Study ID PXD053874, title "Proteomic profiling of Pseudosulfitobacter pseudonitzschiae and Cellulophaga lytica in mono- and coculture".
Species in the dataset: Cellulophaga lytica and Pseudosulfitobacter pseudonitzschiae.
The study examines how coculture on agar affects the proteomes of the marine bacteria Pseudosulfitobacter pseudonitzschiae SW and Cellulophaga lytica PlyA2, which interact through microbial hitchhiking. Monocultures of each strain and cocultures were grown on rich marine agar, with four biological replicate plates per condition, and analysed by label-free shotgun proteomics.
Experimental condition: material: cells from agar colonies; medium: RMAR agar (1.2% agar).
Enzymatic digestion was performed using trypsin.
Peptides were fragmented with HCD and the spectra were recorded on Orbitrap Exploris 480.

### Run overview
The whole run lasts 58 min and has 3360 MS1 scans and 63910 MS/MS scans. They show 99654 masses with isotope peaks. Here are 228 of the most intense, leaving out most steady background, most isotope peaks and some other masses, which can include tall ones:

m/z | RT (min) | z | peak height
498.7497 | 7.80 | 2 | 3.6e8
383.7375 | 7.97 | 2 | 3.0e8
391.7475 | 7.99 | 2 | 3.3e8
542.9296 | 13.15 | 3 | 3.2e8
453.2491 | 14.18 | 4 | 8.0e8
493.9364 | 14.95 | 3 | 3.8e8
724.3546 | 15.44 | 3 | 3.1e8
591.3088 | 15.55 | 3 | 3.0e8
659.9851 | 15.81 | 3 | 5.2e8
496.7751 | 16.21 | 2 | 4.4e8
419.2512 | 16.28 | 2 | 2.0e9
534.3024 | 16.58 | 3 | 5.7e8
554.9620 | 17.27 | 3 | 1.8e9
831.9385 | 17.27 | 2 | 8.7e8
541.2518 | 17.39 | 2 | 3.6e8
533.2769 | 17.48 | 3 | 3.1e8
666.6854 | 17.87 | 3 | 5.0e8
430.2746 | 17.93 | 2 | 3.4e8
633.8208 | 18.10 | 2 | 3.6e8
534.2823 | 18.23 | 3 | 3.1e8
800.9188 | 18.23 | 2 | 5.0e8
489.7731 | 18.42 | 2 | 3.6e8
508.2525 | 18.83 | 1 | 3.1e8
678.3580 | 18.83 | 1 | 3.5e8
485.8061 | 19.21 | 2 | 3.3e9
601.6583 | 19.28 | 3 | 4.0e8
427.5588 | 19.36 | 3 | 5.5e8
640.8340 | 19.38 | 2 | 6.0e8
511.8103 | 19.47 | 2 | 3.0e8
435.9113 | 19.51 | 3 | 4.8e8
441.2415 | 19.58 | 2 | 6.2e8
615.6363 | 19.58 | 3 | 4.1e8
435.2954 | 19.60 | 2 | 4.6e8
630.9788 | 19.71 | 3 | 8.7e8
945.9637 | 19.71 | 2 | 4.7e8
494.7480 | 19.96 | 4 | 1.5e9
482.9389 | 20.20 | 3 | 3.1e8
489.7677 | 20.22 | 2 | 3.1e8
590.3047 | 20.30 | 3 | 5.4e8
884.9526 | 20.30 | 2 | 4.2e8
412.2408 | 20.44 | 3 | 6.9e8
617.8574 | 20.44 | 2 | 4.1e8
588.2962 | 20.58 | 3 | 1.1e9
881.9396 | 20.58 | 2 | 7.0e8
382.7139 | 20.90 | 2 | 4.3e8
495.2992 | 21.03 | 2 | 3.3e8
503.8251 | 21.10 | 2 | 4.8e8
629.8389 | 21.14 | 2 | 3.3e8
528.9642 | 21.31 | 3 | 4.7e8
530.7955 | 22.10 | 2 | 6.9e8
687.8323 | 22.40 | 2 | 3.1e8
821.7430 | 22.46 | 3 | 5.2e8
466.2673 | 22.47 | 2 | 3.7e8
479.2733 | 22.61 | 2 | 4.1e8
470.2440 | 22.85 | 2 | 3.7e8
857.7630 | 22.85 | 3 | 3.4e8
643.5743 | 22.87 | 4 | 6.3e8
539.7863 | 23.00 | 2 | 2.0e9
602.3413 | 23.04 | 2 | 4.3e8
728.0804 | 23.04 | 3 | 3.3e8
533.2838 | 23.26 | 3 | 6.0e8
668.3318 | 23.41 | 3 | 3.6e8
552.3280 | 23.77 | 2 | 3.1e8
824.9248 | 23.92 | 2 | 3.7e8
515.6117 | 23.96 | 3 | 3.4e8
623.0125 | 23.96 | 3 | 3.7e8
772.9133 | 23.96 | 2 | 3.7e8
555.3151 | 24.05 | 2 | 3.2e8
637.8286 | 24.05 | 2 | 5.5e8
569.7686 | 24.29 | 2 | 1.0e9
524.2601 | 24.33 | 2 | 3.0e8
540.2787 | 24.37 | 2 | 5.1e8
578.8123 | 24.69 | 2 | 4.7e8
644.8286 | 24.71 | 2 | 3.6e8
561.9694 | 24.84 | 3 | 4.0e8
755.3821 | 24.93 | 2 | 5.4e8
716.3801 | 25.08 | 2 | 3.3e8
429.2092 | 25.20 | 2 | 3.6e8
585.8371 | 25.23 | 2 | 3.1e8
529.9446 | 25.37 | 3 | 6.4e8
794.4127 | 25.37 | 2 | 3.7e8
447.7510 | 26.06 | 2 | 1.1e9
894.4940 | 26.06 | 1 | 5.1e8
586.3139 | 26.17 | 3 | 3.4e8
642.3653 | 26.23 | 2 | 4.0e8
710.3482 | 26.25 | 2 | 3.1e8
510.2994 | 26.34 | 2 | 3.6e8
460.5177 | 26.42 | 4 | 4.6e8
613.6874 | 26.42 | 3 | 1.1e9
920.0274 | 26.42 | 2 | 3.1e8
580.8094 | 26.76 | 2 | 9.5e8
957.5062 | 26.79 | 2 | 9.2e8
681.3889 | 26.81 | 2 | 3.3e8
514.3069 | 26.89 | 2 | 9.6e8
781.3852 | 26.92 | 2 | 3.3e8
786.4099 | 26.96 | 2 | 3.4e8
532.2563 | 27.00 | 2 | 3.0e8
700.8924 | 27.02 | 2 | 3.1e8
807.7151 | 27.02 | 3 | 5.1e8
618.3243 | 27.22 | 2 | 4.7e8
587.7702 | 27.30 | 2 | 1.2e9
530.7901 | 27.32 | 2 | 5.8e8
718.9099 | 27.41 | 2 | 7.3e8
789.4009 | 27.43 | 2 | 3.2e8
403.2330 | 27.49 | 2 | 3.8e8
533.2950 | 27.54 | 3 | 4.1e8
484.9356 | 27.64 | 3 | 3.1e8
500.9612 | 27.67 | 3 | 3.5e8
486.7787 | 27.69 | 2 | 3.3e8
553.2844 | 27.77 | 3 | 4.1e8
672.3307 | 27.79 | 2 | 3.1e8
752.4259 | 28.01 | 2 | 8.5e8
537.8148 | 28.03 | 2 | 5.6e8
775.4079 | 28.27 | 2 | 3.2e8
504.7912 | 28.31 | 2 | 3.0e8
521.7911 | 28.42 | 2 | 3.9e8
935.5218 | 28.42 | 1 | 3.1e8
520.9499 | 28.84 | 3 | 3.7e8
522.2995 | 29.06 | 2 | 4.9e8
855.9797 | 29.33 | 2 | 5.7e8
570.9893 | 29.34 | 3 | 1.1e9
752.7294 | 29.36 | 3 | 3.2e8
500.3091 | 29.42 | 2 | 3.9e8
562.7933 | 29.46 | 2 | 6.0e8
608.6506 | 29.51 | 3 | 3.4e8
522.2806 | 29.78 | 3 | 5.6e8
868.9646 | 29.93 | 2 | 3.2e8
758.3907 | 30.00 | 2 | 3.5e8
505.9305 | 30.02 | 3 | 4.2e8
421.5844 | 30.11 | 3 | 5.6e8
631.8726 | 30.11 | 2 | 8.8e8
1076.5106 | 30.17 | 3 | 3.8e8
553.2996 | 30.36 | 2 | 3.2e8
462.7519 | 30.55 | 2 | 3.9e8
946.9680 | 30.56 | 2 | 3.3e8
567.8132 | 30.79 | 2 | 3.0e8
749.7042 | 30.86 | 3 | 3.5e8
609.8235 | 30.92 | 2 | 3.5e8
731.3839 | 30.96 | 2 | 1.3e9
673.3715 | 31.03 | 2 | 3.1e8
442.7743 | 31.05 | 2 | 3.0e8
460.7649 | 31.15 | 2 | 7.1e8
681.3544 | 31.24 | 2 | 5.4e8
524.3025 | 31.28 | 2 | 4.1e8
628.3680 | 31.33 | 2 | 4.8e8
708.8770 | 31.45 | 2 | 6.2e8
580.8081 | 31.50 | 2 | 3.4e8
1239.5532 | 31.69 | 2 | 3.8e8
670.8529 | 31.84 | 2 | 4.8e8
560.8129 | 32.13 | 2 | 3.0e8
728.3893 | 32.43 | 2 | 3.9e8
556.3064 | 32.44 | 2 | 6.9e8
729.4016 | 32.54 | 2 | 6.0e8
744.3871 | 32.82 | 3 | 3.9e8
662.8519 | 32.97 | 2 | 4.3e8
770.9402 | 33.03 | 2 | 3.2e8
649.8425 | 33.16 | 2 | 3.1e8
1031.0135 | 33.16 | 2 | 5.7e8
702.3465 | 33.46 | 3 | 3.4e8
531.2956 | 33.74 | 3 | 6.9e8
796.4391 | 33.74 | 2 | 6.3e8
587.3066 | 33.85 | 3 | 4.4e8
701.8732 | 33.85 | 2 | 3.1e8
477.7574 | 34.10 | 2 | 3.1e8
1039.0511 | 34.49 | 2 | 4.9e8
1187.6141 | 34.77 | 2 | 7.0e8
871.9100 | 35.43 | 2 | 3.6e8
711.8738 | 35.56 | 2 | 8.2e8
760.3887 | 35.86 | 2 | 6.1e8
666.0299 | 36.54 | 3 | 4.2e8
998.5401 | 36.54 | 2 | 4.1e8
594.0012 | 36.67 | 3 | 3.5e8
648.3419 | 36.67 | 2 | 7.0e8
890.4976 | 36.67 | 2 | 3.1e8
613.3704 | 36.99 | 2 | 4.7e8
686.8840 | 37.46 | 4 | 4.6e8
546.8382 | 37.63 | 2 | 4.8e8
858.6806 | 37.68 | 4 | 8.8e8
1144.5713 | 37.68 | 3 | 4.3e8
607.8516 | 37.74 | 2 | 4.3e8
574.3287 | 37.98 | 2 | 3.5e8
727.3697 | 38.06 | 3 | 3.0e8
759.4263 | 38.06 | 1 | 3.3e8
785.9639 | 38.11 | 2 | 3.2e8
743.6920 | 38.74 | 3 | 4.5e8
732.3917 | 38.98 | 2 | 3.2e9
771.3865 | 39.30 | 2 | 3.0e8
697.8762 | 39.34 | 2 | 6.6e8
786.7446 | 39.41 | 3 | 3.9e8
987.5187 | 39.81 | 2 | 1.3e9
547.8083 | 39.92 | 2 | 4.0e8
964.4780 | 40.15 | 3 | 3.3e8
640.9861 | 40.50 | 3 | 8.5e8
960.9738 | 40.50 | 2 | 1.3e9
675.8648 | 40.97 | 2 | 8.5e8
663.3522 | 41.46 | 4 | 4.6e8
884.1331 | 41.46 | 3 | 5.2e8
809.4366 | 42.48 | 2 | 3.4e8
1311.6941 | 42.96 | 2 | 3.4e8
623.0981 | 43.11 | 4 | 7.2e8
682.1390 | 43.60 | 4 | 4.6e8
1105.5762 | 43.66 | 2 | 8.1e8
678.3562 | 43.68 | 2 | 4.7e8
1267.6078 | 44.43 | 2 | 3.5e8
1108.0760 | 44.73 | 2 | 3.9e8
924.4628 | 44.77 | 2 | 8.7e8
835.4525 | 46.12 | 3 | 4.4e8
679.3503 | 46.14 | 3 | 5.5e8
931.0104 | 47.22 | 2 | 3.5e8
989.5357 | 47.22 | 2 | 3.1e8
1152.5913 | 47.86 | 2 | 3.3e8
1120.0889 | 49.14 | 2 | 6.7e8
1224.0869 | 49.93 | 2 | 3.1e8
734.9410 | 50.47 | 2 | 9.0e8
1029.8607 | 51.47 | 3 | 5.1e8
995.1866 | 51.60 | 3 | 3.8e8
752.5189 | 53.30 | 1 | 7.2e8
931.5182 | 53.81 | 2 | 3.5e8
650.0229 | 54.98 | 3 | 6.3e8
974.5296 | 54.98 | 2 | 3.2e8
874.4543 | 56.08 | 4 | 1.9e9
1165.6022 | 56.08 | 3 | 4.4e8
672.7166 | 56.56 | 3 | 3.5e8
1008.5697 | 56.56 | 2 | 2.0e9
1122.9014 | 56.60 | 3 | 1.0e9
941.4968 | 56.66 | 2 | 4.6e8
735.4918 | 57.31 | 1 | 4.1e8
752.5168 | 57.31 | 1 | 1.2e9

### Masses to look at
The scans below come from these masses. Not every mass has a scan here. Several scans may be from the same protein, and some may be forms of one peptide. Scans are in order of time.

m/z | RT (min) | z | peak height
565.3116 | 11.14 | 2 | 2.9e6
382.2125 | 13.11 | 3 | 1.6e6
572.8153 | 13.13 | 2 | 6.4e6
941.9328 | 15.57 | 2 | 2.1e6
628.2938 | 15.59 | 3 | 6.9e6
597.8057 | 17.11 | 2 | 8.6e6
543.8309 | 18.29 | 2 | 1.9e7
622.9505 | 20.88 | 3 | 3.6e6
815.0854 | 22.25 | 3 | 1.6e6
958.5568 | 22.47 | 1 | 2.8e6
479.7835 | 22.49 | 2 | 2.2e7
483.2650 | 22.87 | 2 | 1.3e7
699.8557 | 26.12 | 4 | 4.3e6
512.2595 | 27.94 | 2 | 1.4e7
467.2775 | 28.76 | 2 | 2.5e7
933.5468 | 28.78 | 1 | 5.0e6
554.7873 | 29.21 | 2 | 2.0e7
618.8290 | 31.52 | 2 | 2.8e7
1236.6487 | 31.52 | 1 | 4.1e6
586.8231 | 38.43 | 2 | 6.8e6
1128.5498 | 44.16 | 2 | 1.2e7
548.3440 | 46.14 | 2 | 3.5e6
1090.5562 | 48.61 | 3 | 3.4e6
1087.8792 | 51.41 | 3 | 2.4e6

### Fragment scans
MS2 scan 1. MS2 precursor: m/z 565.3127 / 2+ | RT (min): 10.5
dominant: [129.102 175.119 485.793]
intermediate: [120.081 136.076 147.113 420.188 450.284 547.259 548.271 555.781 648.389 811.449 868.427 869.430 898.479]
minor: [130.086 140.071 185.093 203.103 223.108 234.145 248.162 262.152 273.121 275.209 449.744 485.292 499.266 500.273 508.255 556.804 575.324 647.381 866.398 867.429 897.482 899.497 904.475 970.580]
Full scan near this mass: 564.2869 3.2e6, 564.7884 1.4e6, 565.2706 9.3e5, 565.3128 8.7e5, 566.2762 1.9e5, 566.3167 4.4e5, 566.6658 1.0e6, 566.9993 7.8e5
Marked peaks: no assignments
Candidate: none found

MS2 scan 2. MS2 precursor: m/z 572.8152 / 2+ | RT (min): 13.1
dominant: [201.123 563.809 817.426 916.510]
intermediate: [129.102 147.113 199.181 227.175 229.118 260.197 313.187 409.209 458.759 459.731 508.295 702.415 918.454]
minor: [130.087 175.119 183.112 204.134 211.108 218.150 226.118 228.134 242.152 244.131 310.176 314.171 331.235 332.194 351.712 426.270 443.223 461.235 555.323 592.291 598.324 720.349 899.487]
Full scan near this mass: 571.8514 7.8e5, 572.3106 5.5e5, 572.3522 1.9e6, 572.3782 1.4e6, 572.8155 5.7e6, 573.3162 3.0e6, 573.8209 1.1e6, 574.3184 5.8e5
Marked peaks:
y1 147.113
y2 218.150
y3 332.194
y4 461.235
y6 702.415
y6++ 351.712
y8 916.510
y8++ 458.759
y9++ 508.295
b2 229.118
y1-H2O 129.102
y1-NH3 130.087
y4-H2O 443.223
y8-NH3 899.487
b2-H2O 211.108
b3-H2O 310.176
a2 201.123
precursor-H2O++ 563.809
internal-DK 244.131
internal-VVD 314.171
Candidate: EVVDKLENAK, confident, 99%
Source protein: histidine kinase (Celly_3142, F0RE04)

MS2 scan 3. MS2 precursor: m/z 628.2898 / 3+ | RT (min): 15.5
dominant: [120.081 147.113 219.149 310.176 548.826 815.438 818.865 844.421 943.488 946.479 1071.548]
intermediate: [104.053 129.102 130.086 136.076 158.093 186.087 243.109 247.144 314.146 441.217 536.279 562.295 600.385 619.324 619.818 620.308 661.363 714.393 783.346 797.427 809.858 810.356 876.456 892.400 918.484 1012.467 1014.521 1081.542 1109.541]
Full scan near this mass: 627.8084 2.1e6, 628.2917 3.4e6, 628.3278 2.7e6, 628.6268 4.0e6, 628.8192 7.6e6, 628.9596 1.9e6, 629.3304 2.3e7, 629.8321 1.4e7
Marked peaks:
y1 147.113
y7 810.356
y9 1012.467
y14++ 783.346
y15++ 818.865
y16++ 892.400
b2 247.144
y1-H2O 129.102
y1-NH3 130.086
y15-H2O++ 809.858
a2 219.149
immonium F 120.081
Candidate: VFASNQSHTTFGTDNEK, probable, 90%
Source protein: histidine kinase (Celly_3142, F0RE04)

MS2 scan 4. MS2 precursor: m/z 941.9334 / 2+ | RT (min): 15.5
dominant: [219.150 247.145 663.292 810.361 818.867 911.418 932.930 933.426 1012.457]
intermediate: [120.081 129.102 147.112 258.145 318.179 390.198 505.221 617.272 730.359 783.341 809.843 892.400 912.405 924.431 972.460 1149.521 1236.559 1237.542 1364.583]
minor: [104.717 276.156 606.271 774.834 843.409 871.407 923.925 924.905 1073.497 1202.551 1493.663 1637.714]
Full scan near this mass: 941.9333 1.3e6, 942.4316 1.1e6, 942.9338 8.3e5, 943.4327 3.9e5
The same neutral mass as scan 3, in a different charge state and at about the same time. Recurring here: scan 3's b2, y1, y7, y9, y14++, y15++ and y16++.
Marked peaks:
y1 147.112
y2 276.156
y3 390.198
y4 505.221
y5 606.271
y6 663.292
y7 810.361
y8 911.418
y9 1012.457
y10 1149.521
y11 1236.559
y12 1364.583
y14++ 783.341
y15++ 818.867
y16++ 892.400
b2 247.145
b3 318.179
b8 871.407
b9 972.460
b10 1073.497
b14 1493.663
y1-H2O 129.102
y2-H2O 258.145
y14-NH3++ 774.834
y15-H2O++ 809.843
b11-H2O 1202.551
a2 219.150
a8 843.409
precursor-H2O++ 932.930
precursor-NH3++ 933.426
immonium F 120.081
Candidate: VFASNQSHTTFGTDNEK, confident, 99%
Source protein: histidine kinase (Celly_3142, F0RE04)

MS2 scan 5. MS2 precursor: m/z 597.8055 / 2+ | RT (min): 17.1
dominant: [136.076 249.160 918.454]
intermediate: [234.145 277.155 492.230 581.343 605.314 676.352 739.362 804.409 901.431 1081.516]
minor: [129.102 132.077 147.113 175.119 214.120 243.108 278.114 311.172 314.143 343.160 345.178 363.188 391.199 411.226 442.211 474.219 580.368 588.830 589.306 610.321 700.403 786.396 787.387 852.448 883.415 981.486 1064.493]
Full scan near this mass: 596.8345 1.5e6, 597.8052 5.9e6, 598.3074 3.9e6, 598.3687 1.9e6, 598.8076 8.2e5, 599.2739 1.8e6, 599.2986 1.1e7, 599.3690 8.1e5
Marked peaks:
y1 147.113
y2 234.145
y3 363.188
y4 492.230
y5 605.314
y6 676.352
y7 804.409
y8 918.454
y9 1081.516
b2 277.155
b3 391.199
y1-H2O 129.102
y3-H2O 345.178
y4-H2O 474.219
y7-H2O 786.396
y7-NH3 787.387
y8-NH3 901.431
y9-NH3 1064.493
a2 249.160
internal-NQ 243.108
internal-YN 278.114
immonium Y 136.076
Candidate: LYNQALEESK, confident, 99%
Source protein: histidine kinase (Celly_3142, F0RE04)
Likely also present: VNEIEAYQTK [z=2] - b2 214.120, b3 343.160, y5 610.321, y6 739.362, y7 852.448, y8 981.486

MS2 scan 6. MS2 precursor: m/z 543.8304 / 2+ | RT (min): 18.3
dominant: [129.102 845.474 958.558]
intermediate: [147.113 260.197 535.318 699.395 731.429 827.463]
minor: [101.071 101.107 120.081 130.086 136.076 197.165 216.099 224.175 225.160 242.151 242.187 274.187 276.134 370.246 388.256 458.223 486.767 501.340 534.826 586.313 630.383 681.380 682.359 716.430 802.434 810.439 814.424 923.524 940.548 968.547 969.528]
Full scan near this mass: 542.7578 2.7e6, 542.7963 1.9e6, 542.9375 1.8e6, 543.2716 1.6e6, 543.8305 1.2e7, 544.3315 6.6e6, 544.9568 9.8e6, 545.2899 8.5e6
Marked peaks:
y1 147.113
y2 260.197
y3 388.256
y4 501.340
y5 630.383
y6 731.429
y7 845.474
y8 958.558
b2 242.187
b7 827.463
b8 940.548
y1-H2O 129.102
y1-NH3 130.086
y3-H2O 370.246
b2-H2O 224.175
b2-NH3 225.160
b7-NH3 810.439
b8-NH3 923.524
a1 101.107
precursor-H2O++ 534.826
precursor-NH3++ 535.318
internal-NT 216.099
internal-LQ 242.151
internal-LNTE 458.223
immonium Q 101.071
Candidate: KLNTELQLK, confident, 99%
Source protein: histidine kinase (Celly_3142, F0RE04)

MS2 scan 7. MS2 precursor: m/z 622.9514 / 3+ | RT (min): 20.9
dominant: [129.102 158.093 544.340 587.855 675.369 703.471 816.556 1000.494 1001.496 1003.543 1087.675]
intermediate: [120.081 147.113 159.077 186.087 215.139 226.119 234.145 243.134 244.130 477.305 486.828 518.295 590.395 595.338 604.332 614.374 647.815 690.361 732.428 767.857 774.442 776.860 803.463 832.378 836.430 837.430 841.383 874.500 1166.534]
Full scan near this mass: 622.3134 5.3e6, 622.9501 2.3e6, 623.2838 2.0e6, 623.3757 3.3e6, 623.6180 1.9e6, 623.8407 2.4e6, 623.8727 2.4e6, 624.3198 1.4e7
Marked peaks: no assignments
Candidate: not identified
Part of the spectrum fits: IEEAATISGNLK [z=2] - y1 147.113, b2 243.134, y5 518.295, y7 732.428, y8 803.463, y9 874.500, y10 1003.543

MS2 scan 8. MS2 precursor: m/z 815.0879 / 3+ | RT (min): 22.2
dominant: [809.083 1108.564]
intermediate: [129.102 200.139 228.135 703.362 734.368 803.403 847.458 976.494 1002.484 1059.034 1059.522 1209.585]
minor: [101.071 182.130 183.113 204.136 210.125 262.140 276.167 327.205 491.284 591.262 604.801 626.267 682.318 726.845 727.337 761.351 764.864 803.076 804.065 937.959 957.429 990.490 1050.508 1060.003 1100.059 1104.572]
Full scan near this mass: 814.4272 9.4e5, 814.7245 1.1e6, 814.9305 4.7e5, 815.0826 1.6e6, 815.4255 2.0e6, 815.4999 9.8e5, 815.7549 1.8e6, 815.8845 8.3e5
Marked peaks:
y2 262.140
y4 491.284
y6 734.368
y7 847.458
y8 976.494
y9 1104.572
y15++ 937.959
y16++ 1002.484
y17++ 1059.034
y18++ 1108.564
b2 228.135
b3 327.205
y1-H2O 129.102
y17-NH3++ 1050.508
y18-NH3++ 1100.059
b2-H2O 210.125
b10-NH3 1209.585
b10-H2O++ 604.801
a1 101.071
a2 200.139
precursor-H2O+++ 809.083
Candidate: QVVLENREEELQEINETKDK, confident, 99%
Source protein: histidine kinase (Celly_3142, F0RE04)

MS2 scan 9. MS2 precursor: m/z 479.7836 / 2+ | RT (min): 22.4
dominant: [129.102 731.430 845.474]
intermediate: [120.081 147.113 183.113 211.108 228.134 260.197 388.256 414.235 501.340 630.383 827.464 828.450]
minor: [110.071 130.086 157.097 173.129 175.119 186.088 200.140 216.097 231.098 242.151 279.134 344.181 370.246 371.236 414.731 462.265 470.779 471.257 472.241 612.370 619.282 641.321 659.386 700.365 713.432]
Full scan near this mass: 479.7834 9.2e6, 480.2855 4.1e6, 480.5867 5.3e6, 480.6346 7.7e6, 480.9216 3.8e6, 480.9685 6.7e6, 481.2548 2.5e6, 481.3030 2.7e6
Against scan 6, this peptide measures about 128.09 Da lighter. Shared peaks include scan 6's y1, y2, y3, y4, y5, y6 and y7.
Marked peaks:
y1 147.113
y2 260.197
y3 388.256
y4 501.340
y5 630.383
y6 731.430
y7 845.474
b2 228.134
y1-H2O 129.102
y1-NH3 130.086
y3-H2O 370.246
y5-H2O 612.370
y7-H2O 827.464
y7-NH3 828.450
y7-H2O++ 414.235
y7-NH3++ 414.731
b2-NH3 211.108
a2 200.140
precursor-H2O++ 470.779
internal-NT 216.097
internal-TE 231.098
internal-LQ 242.151
internal-TEL 344.181
internal-TELQ 472.241
Candidate: LNTELQLK, confident, 99%
Source protein: histidine kinase (Celly_3142, F0RE04)

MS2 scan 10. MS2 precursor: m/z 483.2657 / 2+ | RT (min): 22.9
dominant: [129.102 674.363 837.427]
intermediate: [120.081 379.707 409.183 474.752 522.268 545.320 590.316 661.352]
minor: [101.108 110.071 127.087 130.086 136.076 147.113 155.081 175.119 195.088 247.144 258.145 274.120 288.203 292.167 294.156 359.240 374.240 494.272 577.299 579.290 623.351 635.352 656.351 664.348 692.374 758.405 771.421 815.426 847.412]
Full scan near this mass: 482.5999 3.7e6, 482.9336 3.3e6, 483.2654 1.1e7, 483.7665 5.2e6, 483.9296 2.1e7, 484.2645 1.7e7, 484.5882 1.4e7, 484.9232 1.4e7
Marked peaks:
y1 175.119
y2 288.203
y3 359.240
y4 545.320
y5 674.363
y6 837.427
b2 292.167
y5-H2O 656.351
a1 101.108
precursor-NH3++ 474.752
immonium Y 136.076
Candidate: KYEWAIR, confident, 99%
Source protein: histidine kinase (Celly_3142, F0RE04)
Likely also present: GHVDLLGPASEVQK [z=3] - y1 147.113, b2 195.088, b3 294.156, y3 374.240, b4 409.183, b5 522.268, y5 590.316, b6 635.352, y6 661.352, b7 692.374, y7 758.405, y8 815.426

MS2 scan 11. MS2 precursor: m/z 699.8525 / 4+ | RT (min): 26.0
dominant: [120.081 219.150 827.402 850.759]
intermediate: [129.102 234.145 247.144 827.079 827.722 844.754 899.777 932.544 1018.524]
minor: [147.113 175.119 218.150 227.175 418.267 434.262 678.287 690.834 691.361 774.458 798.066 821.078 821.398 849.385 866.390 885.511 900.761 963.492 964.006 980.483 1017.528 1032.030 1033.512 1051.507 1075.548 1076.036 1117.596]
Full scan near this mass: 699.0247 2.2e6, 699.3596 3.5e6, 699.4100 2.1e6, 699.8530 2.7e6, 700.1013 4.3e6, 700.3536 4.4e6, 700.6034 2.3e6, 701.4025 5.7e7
Marked peaks:
y1 147.113
y2 234.145
y4 434.262
y8 774.458
y10 932.544
y19++ 963.492
y20++ 1032.030
y21++ 1075.548
y23+++ 798.066
y24+++ 827.079
y25+++ 850.759
y26+++ 899.777
b2 247.144
y1-H2O 129.102
a2 219.150
immonium F 120.081
Candidate: VFASNQSHTTFGTDNEKGTGLGISLSK, probable, 90%
Source protein: histidine kinase (Celly_3142, F0RE04)

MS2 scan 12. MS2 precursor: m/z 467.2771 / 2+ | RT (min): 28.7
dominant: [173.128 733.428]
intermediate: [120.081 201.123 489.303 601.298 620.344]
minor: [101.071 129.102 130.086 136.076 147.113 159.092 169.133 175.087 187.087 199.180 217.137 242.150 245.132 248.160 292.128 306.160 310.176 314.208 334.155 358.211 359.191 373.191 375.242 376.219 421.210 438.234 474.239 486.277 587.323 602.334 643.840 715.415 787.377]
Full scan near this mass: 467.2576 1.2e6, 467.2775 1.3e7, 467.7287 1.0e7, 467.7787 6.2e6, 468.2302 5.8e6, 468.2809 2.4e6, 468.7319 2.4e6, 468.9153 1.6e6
Marked peaks:
y1 147.113
y2 248.160
y3 376.219
y4 489.303
y5 620.344
y6 733.428
b2 201.123
b3 314.208
y1-H2O 129.102
y1-NH3 130.086
y3-H2O 358.211
y3-NH3 359.191
y5-H2O 602.334
y6-H2O 715.415
a2 173.128
internal-LM-CO 217.137
internal-LQ 242.150
internal-LM 245.132
internal-MLQ 373.191
internal-MLQT 474.239
internal-LMLQ 486.277
immonium Q 101.071
Candidate: SLLMLQTK, confident, 99%
Source protein: histidine kinase (Celly_3142, F0RE04)

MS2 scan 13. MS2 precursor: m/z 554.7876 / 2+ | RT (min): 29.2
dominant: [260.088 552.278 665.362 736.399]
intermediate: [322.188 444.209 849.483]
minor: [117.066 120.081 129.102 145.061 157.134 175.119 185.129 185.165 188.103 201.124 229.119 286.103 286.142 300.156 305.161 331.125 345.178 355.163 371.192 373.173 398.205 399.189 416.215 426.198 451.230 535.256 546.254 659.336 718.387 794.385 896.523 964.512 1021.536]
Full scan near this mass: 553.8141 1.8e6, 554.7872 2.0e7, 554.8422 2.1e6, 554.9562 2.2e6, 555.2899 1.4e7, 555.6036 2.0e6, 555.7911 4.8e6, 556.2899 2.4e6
Marked peaks:
y1 175.119
y2 322.188
y3 451.230
y4 552.278
y5 665.362
y6 736.399
y7 849.483
y8 964.512
y9 1021.536
b2 145.061
b3 260.088
b4 373.173
b5 444.209
y2-NH3 305.161
y4-NH3 535.256
y6-H2O 718.387
b4-H2O 355.163
b5-H2O 426.198
a2 117.066
a4 345.178
a5 416.215
internal-LA-CO 157.134
internal-LA 185.129
internal-DL-CO 201.124
internal-DL 229.119
internal-GDL 286.142
internal-DLA 300.156
immonium F 120.081
Candidate: SGDLAITEFR, confident, 99%
Source protein: histidine kinase (Celly_3142, F0RE04)

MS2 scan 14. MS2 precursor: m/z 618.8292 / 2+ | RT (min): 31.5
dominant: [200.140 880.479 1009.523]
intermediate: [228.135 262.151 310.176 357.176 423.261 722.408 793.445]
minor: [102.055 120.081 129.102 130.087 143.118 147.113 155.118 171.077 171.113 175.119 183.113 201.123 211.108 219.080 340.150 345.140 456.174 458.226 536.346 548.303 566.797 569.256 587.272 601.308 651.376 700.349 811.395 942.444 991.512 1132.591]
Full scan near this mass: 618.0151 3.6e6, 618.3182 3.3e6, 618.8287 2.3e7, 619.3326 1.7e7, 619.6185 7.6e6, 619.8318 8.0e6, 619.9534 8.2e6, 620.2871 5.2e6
Marked peaks:
y1 147.113
y2 310.176
y3 423.261
y4 536.346
y5 651.376
y6 722.408
y7 793.445
y8 880.479
y9 1009.523
b2 228.135
b3 357.176
y1-H2O 129.102
y1-NH3 130.087
y9-H2O 991.512
b2-NH3 211.108
b3-NH3 340.150
b6-NH3 569.256
a2 200.140
internal-SAAD 345.140
immonium E 102.055
Candidate: NLESAADILYK, confident, 99%
Source protein: histidine kinase (Celly_3142, F0RE04)

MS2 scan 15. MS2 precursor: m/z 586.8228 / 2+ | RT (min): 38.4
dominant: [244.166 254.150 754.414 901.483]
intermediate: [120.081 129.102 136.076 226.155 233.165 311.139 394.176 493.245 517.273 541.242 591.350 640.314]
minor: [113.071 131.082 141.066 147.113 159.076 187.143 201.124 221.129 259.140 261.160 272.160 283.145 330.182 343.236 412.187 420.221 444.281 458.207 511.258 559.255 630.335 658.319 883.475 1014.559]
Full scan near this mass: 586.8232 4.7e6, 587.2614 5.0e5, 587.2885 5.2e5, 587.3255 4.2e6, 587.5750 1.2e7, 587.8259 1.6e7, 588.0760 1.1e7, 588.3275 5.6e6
Marked peaks:
y1 147.113
y2 244.166
y3 343.236
y4 444.281
y5 591.350
y6 754.414
y7 901.483
y8 1014.559
b2 159.076
b3 272.160
y1-H2O 129.102
y2-H2O 226.155
y7-H2O 883.475
b2-H2O 141.066
b3-H2O 254.150
a2 131.082
internal-TV 201.124
internal-IF-CO 233.165
internal-IF 261.160
internal-FY-CO 283.145
internal-FY 311.139
internal-YFT-H2O 394.176
internal-YFT 412.187
internal-FYF 458.207
internal-YFTV 511.258
internal-FYFT 559.255
immonium F 120.081
immonium Y 136.076
Candidate: GTIFYFTVPK, confident, 99%
Source protein: histidine kinase (Celly_3142, F0RE04)

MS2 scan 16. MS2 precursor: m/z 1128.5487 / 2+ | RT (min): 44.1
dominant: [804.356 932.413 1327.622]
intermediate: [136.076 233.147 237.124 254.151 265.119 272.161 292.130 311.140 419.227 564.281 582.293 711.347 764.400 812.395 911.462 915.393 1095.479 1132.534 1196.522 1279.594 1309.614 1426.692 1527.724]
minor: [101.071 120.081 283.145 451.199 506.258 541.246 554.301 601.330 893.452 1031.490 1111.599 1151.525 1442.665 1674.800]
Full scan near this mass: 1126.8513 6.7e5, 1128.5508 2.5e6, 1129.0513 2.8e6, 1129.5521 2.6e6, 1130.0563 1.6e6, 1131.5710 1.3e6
Relative to scan 15, the neutral mass is about 1083.45 Da heavier. The peaks in common include scan 15's b3. Moved by the same mass: that scan's y2 to 1327.622 (y11 here), y3 to 1426.692 (y12 here), y4 to 1527.724 (y13 here), y5 to 1674.800 (y14 here).
Marked peaks:
y2 233.147
y11 1327.622
y12 1426.692
y13 1527.724
y14 1674.800
b3 272.161
b4 419.227
b5 582.293
y4-H2O 506.258
y11-H2O 1309.614
b3-H2O 254.151
b5-H2O 564.281
b6-H2O 711.347
b7-H2O 812.395
b8-H2O 911.462
a5 554.301
internal-YT-CO 237.124
internal-YT 265.119
internal-FY-CO 283.145
internal-YQ 292.130
internal-FY 311.140
immonium Q 101.071
immonium F 120.081
immonium Y 136.076
Candidate: GTIFYFTVPKGEDNYQYTL, probable, 90%
Source protein: histidine kinase (Celly_3142, F0RE04)

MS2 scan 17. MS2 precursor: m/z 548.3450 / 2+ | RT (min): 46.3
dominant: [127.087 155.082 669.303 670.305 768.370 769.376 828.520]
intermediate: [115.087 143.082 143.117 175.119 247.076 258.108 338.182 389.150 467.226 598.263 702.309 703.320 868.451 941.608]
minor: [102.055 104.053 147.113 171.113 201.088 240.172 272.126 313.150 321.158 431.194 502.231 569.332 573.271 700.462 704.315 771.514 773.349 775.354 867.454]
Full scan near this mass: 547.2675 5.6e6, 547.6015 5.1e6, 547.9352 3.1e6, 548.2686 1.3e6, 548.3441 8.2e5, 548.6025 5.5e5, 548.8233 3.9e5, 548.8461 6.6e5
Marked peaks:
y1 147.113
y6 700.462
y8 828.520
y9 941.608
b2 155.082
a2 127.087
a3 240.172
Candidate: GPIGALLDVLK, probable, 90%
Source protein: histidine kinase (Celly_3142, F0RE04)
Likely also present: AADMIAEAVVAMEYR [z=3] - b2 143.082, y1 175.119, b3 258.108, y2 338.182, b4 389.150, y3 467.226, b5 502.231, b6 573.271, y4 598.263, y5 669.303, b7 702.309, y6 768.370, b8 773.349

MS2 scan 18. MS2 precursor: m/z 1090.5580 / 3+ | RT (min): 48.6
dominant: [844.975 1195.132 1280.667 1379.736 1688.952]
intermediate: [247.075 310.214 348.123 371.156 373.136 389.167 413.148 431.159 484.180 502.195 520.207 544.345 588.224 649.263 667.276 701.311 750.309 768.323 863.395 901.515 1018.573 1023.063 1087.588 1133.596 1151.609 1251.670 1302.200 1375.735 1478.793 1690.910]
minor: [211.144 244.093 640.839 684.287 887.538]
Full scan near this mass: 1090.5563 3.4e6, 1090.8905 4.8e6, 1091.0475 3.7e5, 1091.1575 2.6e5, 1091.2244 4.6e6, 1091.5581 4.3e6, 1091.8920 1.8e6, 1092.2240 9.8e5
Marked peaks: no assignments
Candidate: unidentified

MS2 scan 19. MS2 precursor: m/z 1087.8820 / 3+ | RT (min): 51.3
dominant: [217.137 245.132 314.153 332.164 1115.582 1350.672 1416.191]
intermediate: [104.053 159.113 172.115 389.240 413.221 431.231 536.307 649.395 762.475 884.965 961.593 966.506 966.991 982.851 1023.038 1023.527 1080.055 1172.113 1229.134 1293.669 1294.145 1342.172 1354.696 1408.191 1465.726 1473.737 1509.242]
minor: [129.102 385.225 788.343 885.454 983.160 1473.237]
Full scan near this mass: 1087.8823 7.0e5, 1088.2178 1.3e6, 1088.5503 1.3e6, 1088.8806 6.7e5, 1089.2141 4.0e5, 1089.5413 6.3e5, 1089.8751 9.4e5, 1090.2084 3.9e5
Marked peaks:
y3 389.240
y4 536.307
y5 649.395
y6 762.475
y11 1354.696
y15++ 884.965
y16++ 966.506
y17++ 1023.038
y18++ 1080.055
y19++ 1115.582
y20++ 1172.113
y21++ 1229.134
y22++ 1293.669
y23++ 1350.672
y24++ 1416.191
y25++ 1465.726
y26++ 1509.242
b2 245.132
b3 332.164
b4 431.231
y1-H2O 129.102
y23-NH3++ 1342.172
b3-H2O 314.153
b4-H2O 413.221
b7-NH3 788.343
a2 217.137
immonium M 104.053
Candidate: MLSVMNENIANLYSAQKDYDQALLFLEK, confident, 99%
Source protein: histidine kinase (Celly_3142, F0RE04)

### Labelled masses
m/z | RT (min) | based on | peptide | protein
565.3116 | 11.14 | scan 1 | no label | -
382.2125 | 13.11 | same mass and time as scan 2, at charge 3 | EVVDKLENAK | histidine kinase (F0RE04)
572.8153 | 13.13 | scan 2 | EVVDKLENAK | histidine kinase (F0RE04)
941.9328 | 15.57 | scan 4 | VFASNQSHTTFGTDNEK | histidine kinase (F0RE04)
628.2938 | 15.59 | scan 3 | VFASNQSHTTFGTDNEK | histidine kinase (F0RE04)
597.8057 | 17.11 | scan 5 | LYNQALEESK | histidine kinase (F0RE04)
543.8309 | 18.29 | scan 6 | KLNTELQLK | histidine kinase (F0RE04)
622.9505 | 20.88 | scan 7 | no label | -
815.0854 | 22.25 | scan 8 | QVVLENREEELQEINETKDK | histidine kinase (F0RE04)
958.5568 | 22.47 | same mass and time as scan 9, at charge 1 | LNTELQLK | histidine kinase (F0RE04)
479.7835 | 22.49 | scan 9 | LNTELQLK | histidine kinase (F0RE04)
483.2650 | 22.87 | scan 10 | KYEWAIR | histidine kinase (F0RE04)
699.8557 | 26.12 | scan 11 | VFASNQSHTTFGTDNEKGTGLGISLSK | histidine kinase (F0RE04)
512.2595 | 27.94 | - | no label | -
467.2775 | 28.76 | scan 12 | SLLMLQTK | histidine kinase (F0RE04)
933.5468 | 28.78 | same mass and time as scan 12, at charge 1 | SLLMLQTK | histidine kinase (F0RE04)
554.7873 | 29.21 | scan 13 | SGDLAITEFR | histidine kinase (F0RE04)
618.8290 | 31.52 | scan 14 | NLESAADILYK | histidine kinase (F0RE04)
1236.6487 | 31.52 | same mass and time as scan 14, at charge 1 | NLESAADILYK | histidine kinase (F0RE04)
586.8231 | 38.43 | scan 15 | GTIFYFTVPK | histidine kinase (F0RE04)
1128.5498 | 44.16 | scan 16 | GTIFYFTVPKGEDNYQYTL | histidine kinase (F0RE04)
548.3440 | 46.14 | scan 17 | GPIGALLDVLK | histidine kinase (F0RE04)
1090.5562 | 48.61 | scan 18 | no label | -
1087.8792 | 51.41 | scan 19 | MLSVMNENIANLYSAQKDYDQALLFLEK | histidine kinase (F0RE04)

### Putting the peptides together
- Scans 2, 3, 4, 5, 6, 8, 9, 10, 11, 12, 13, 14, 15, 16, 17 and 19: 15 peptides of histidine kinase (Celly_3142, F0RE04). These scans cover residues 116-125, 172-199, 269-275, 332-342, 375-382, 393-402, 433-461, 472-482, 486-495, 625-651 and 670-688 of its 688 residues.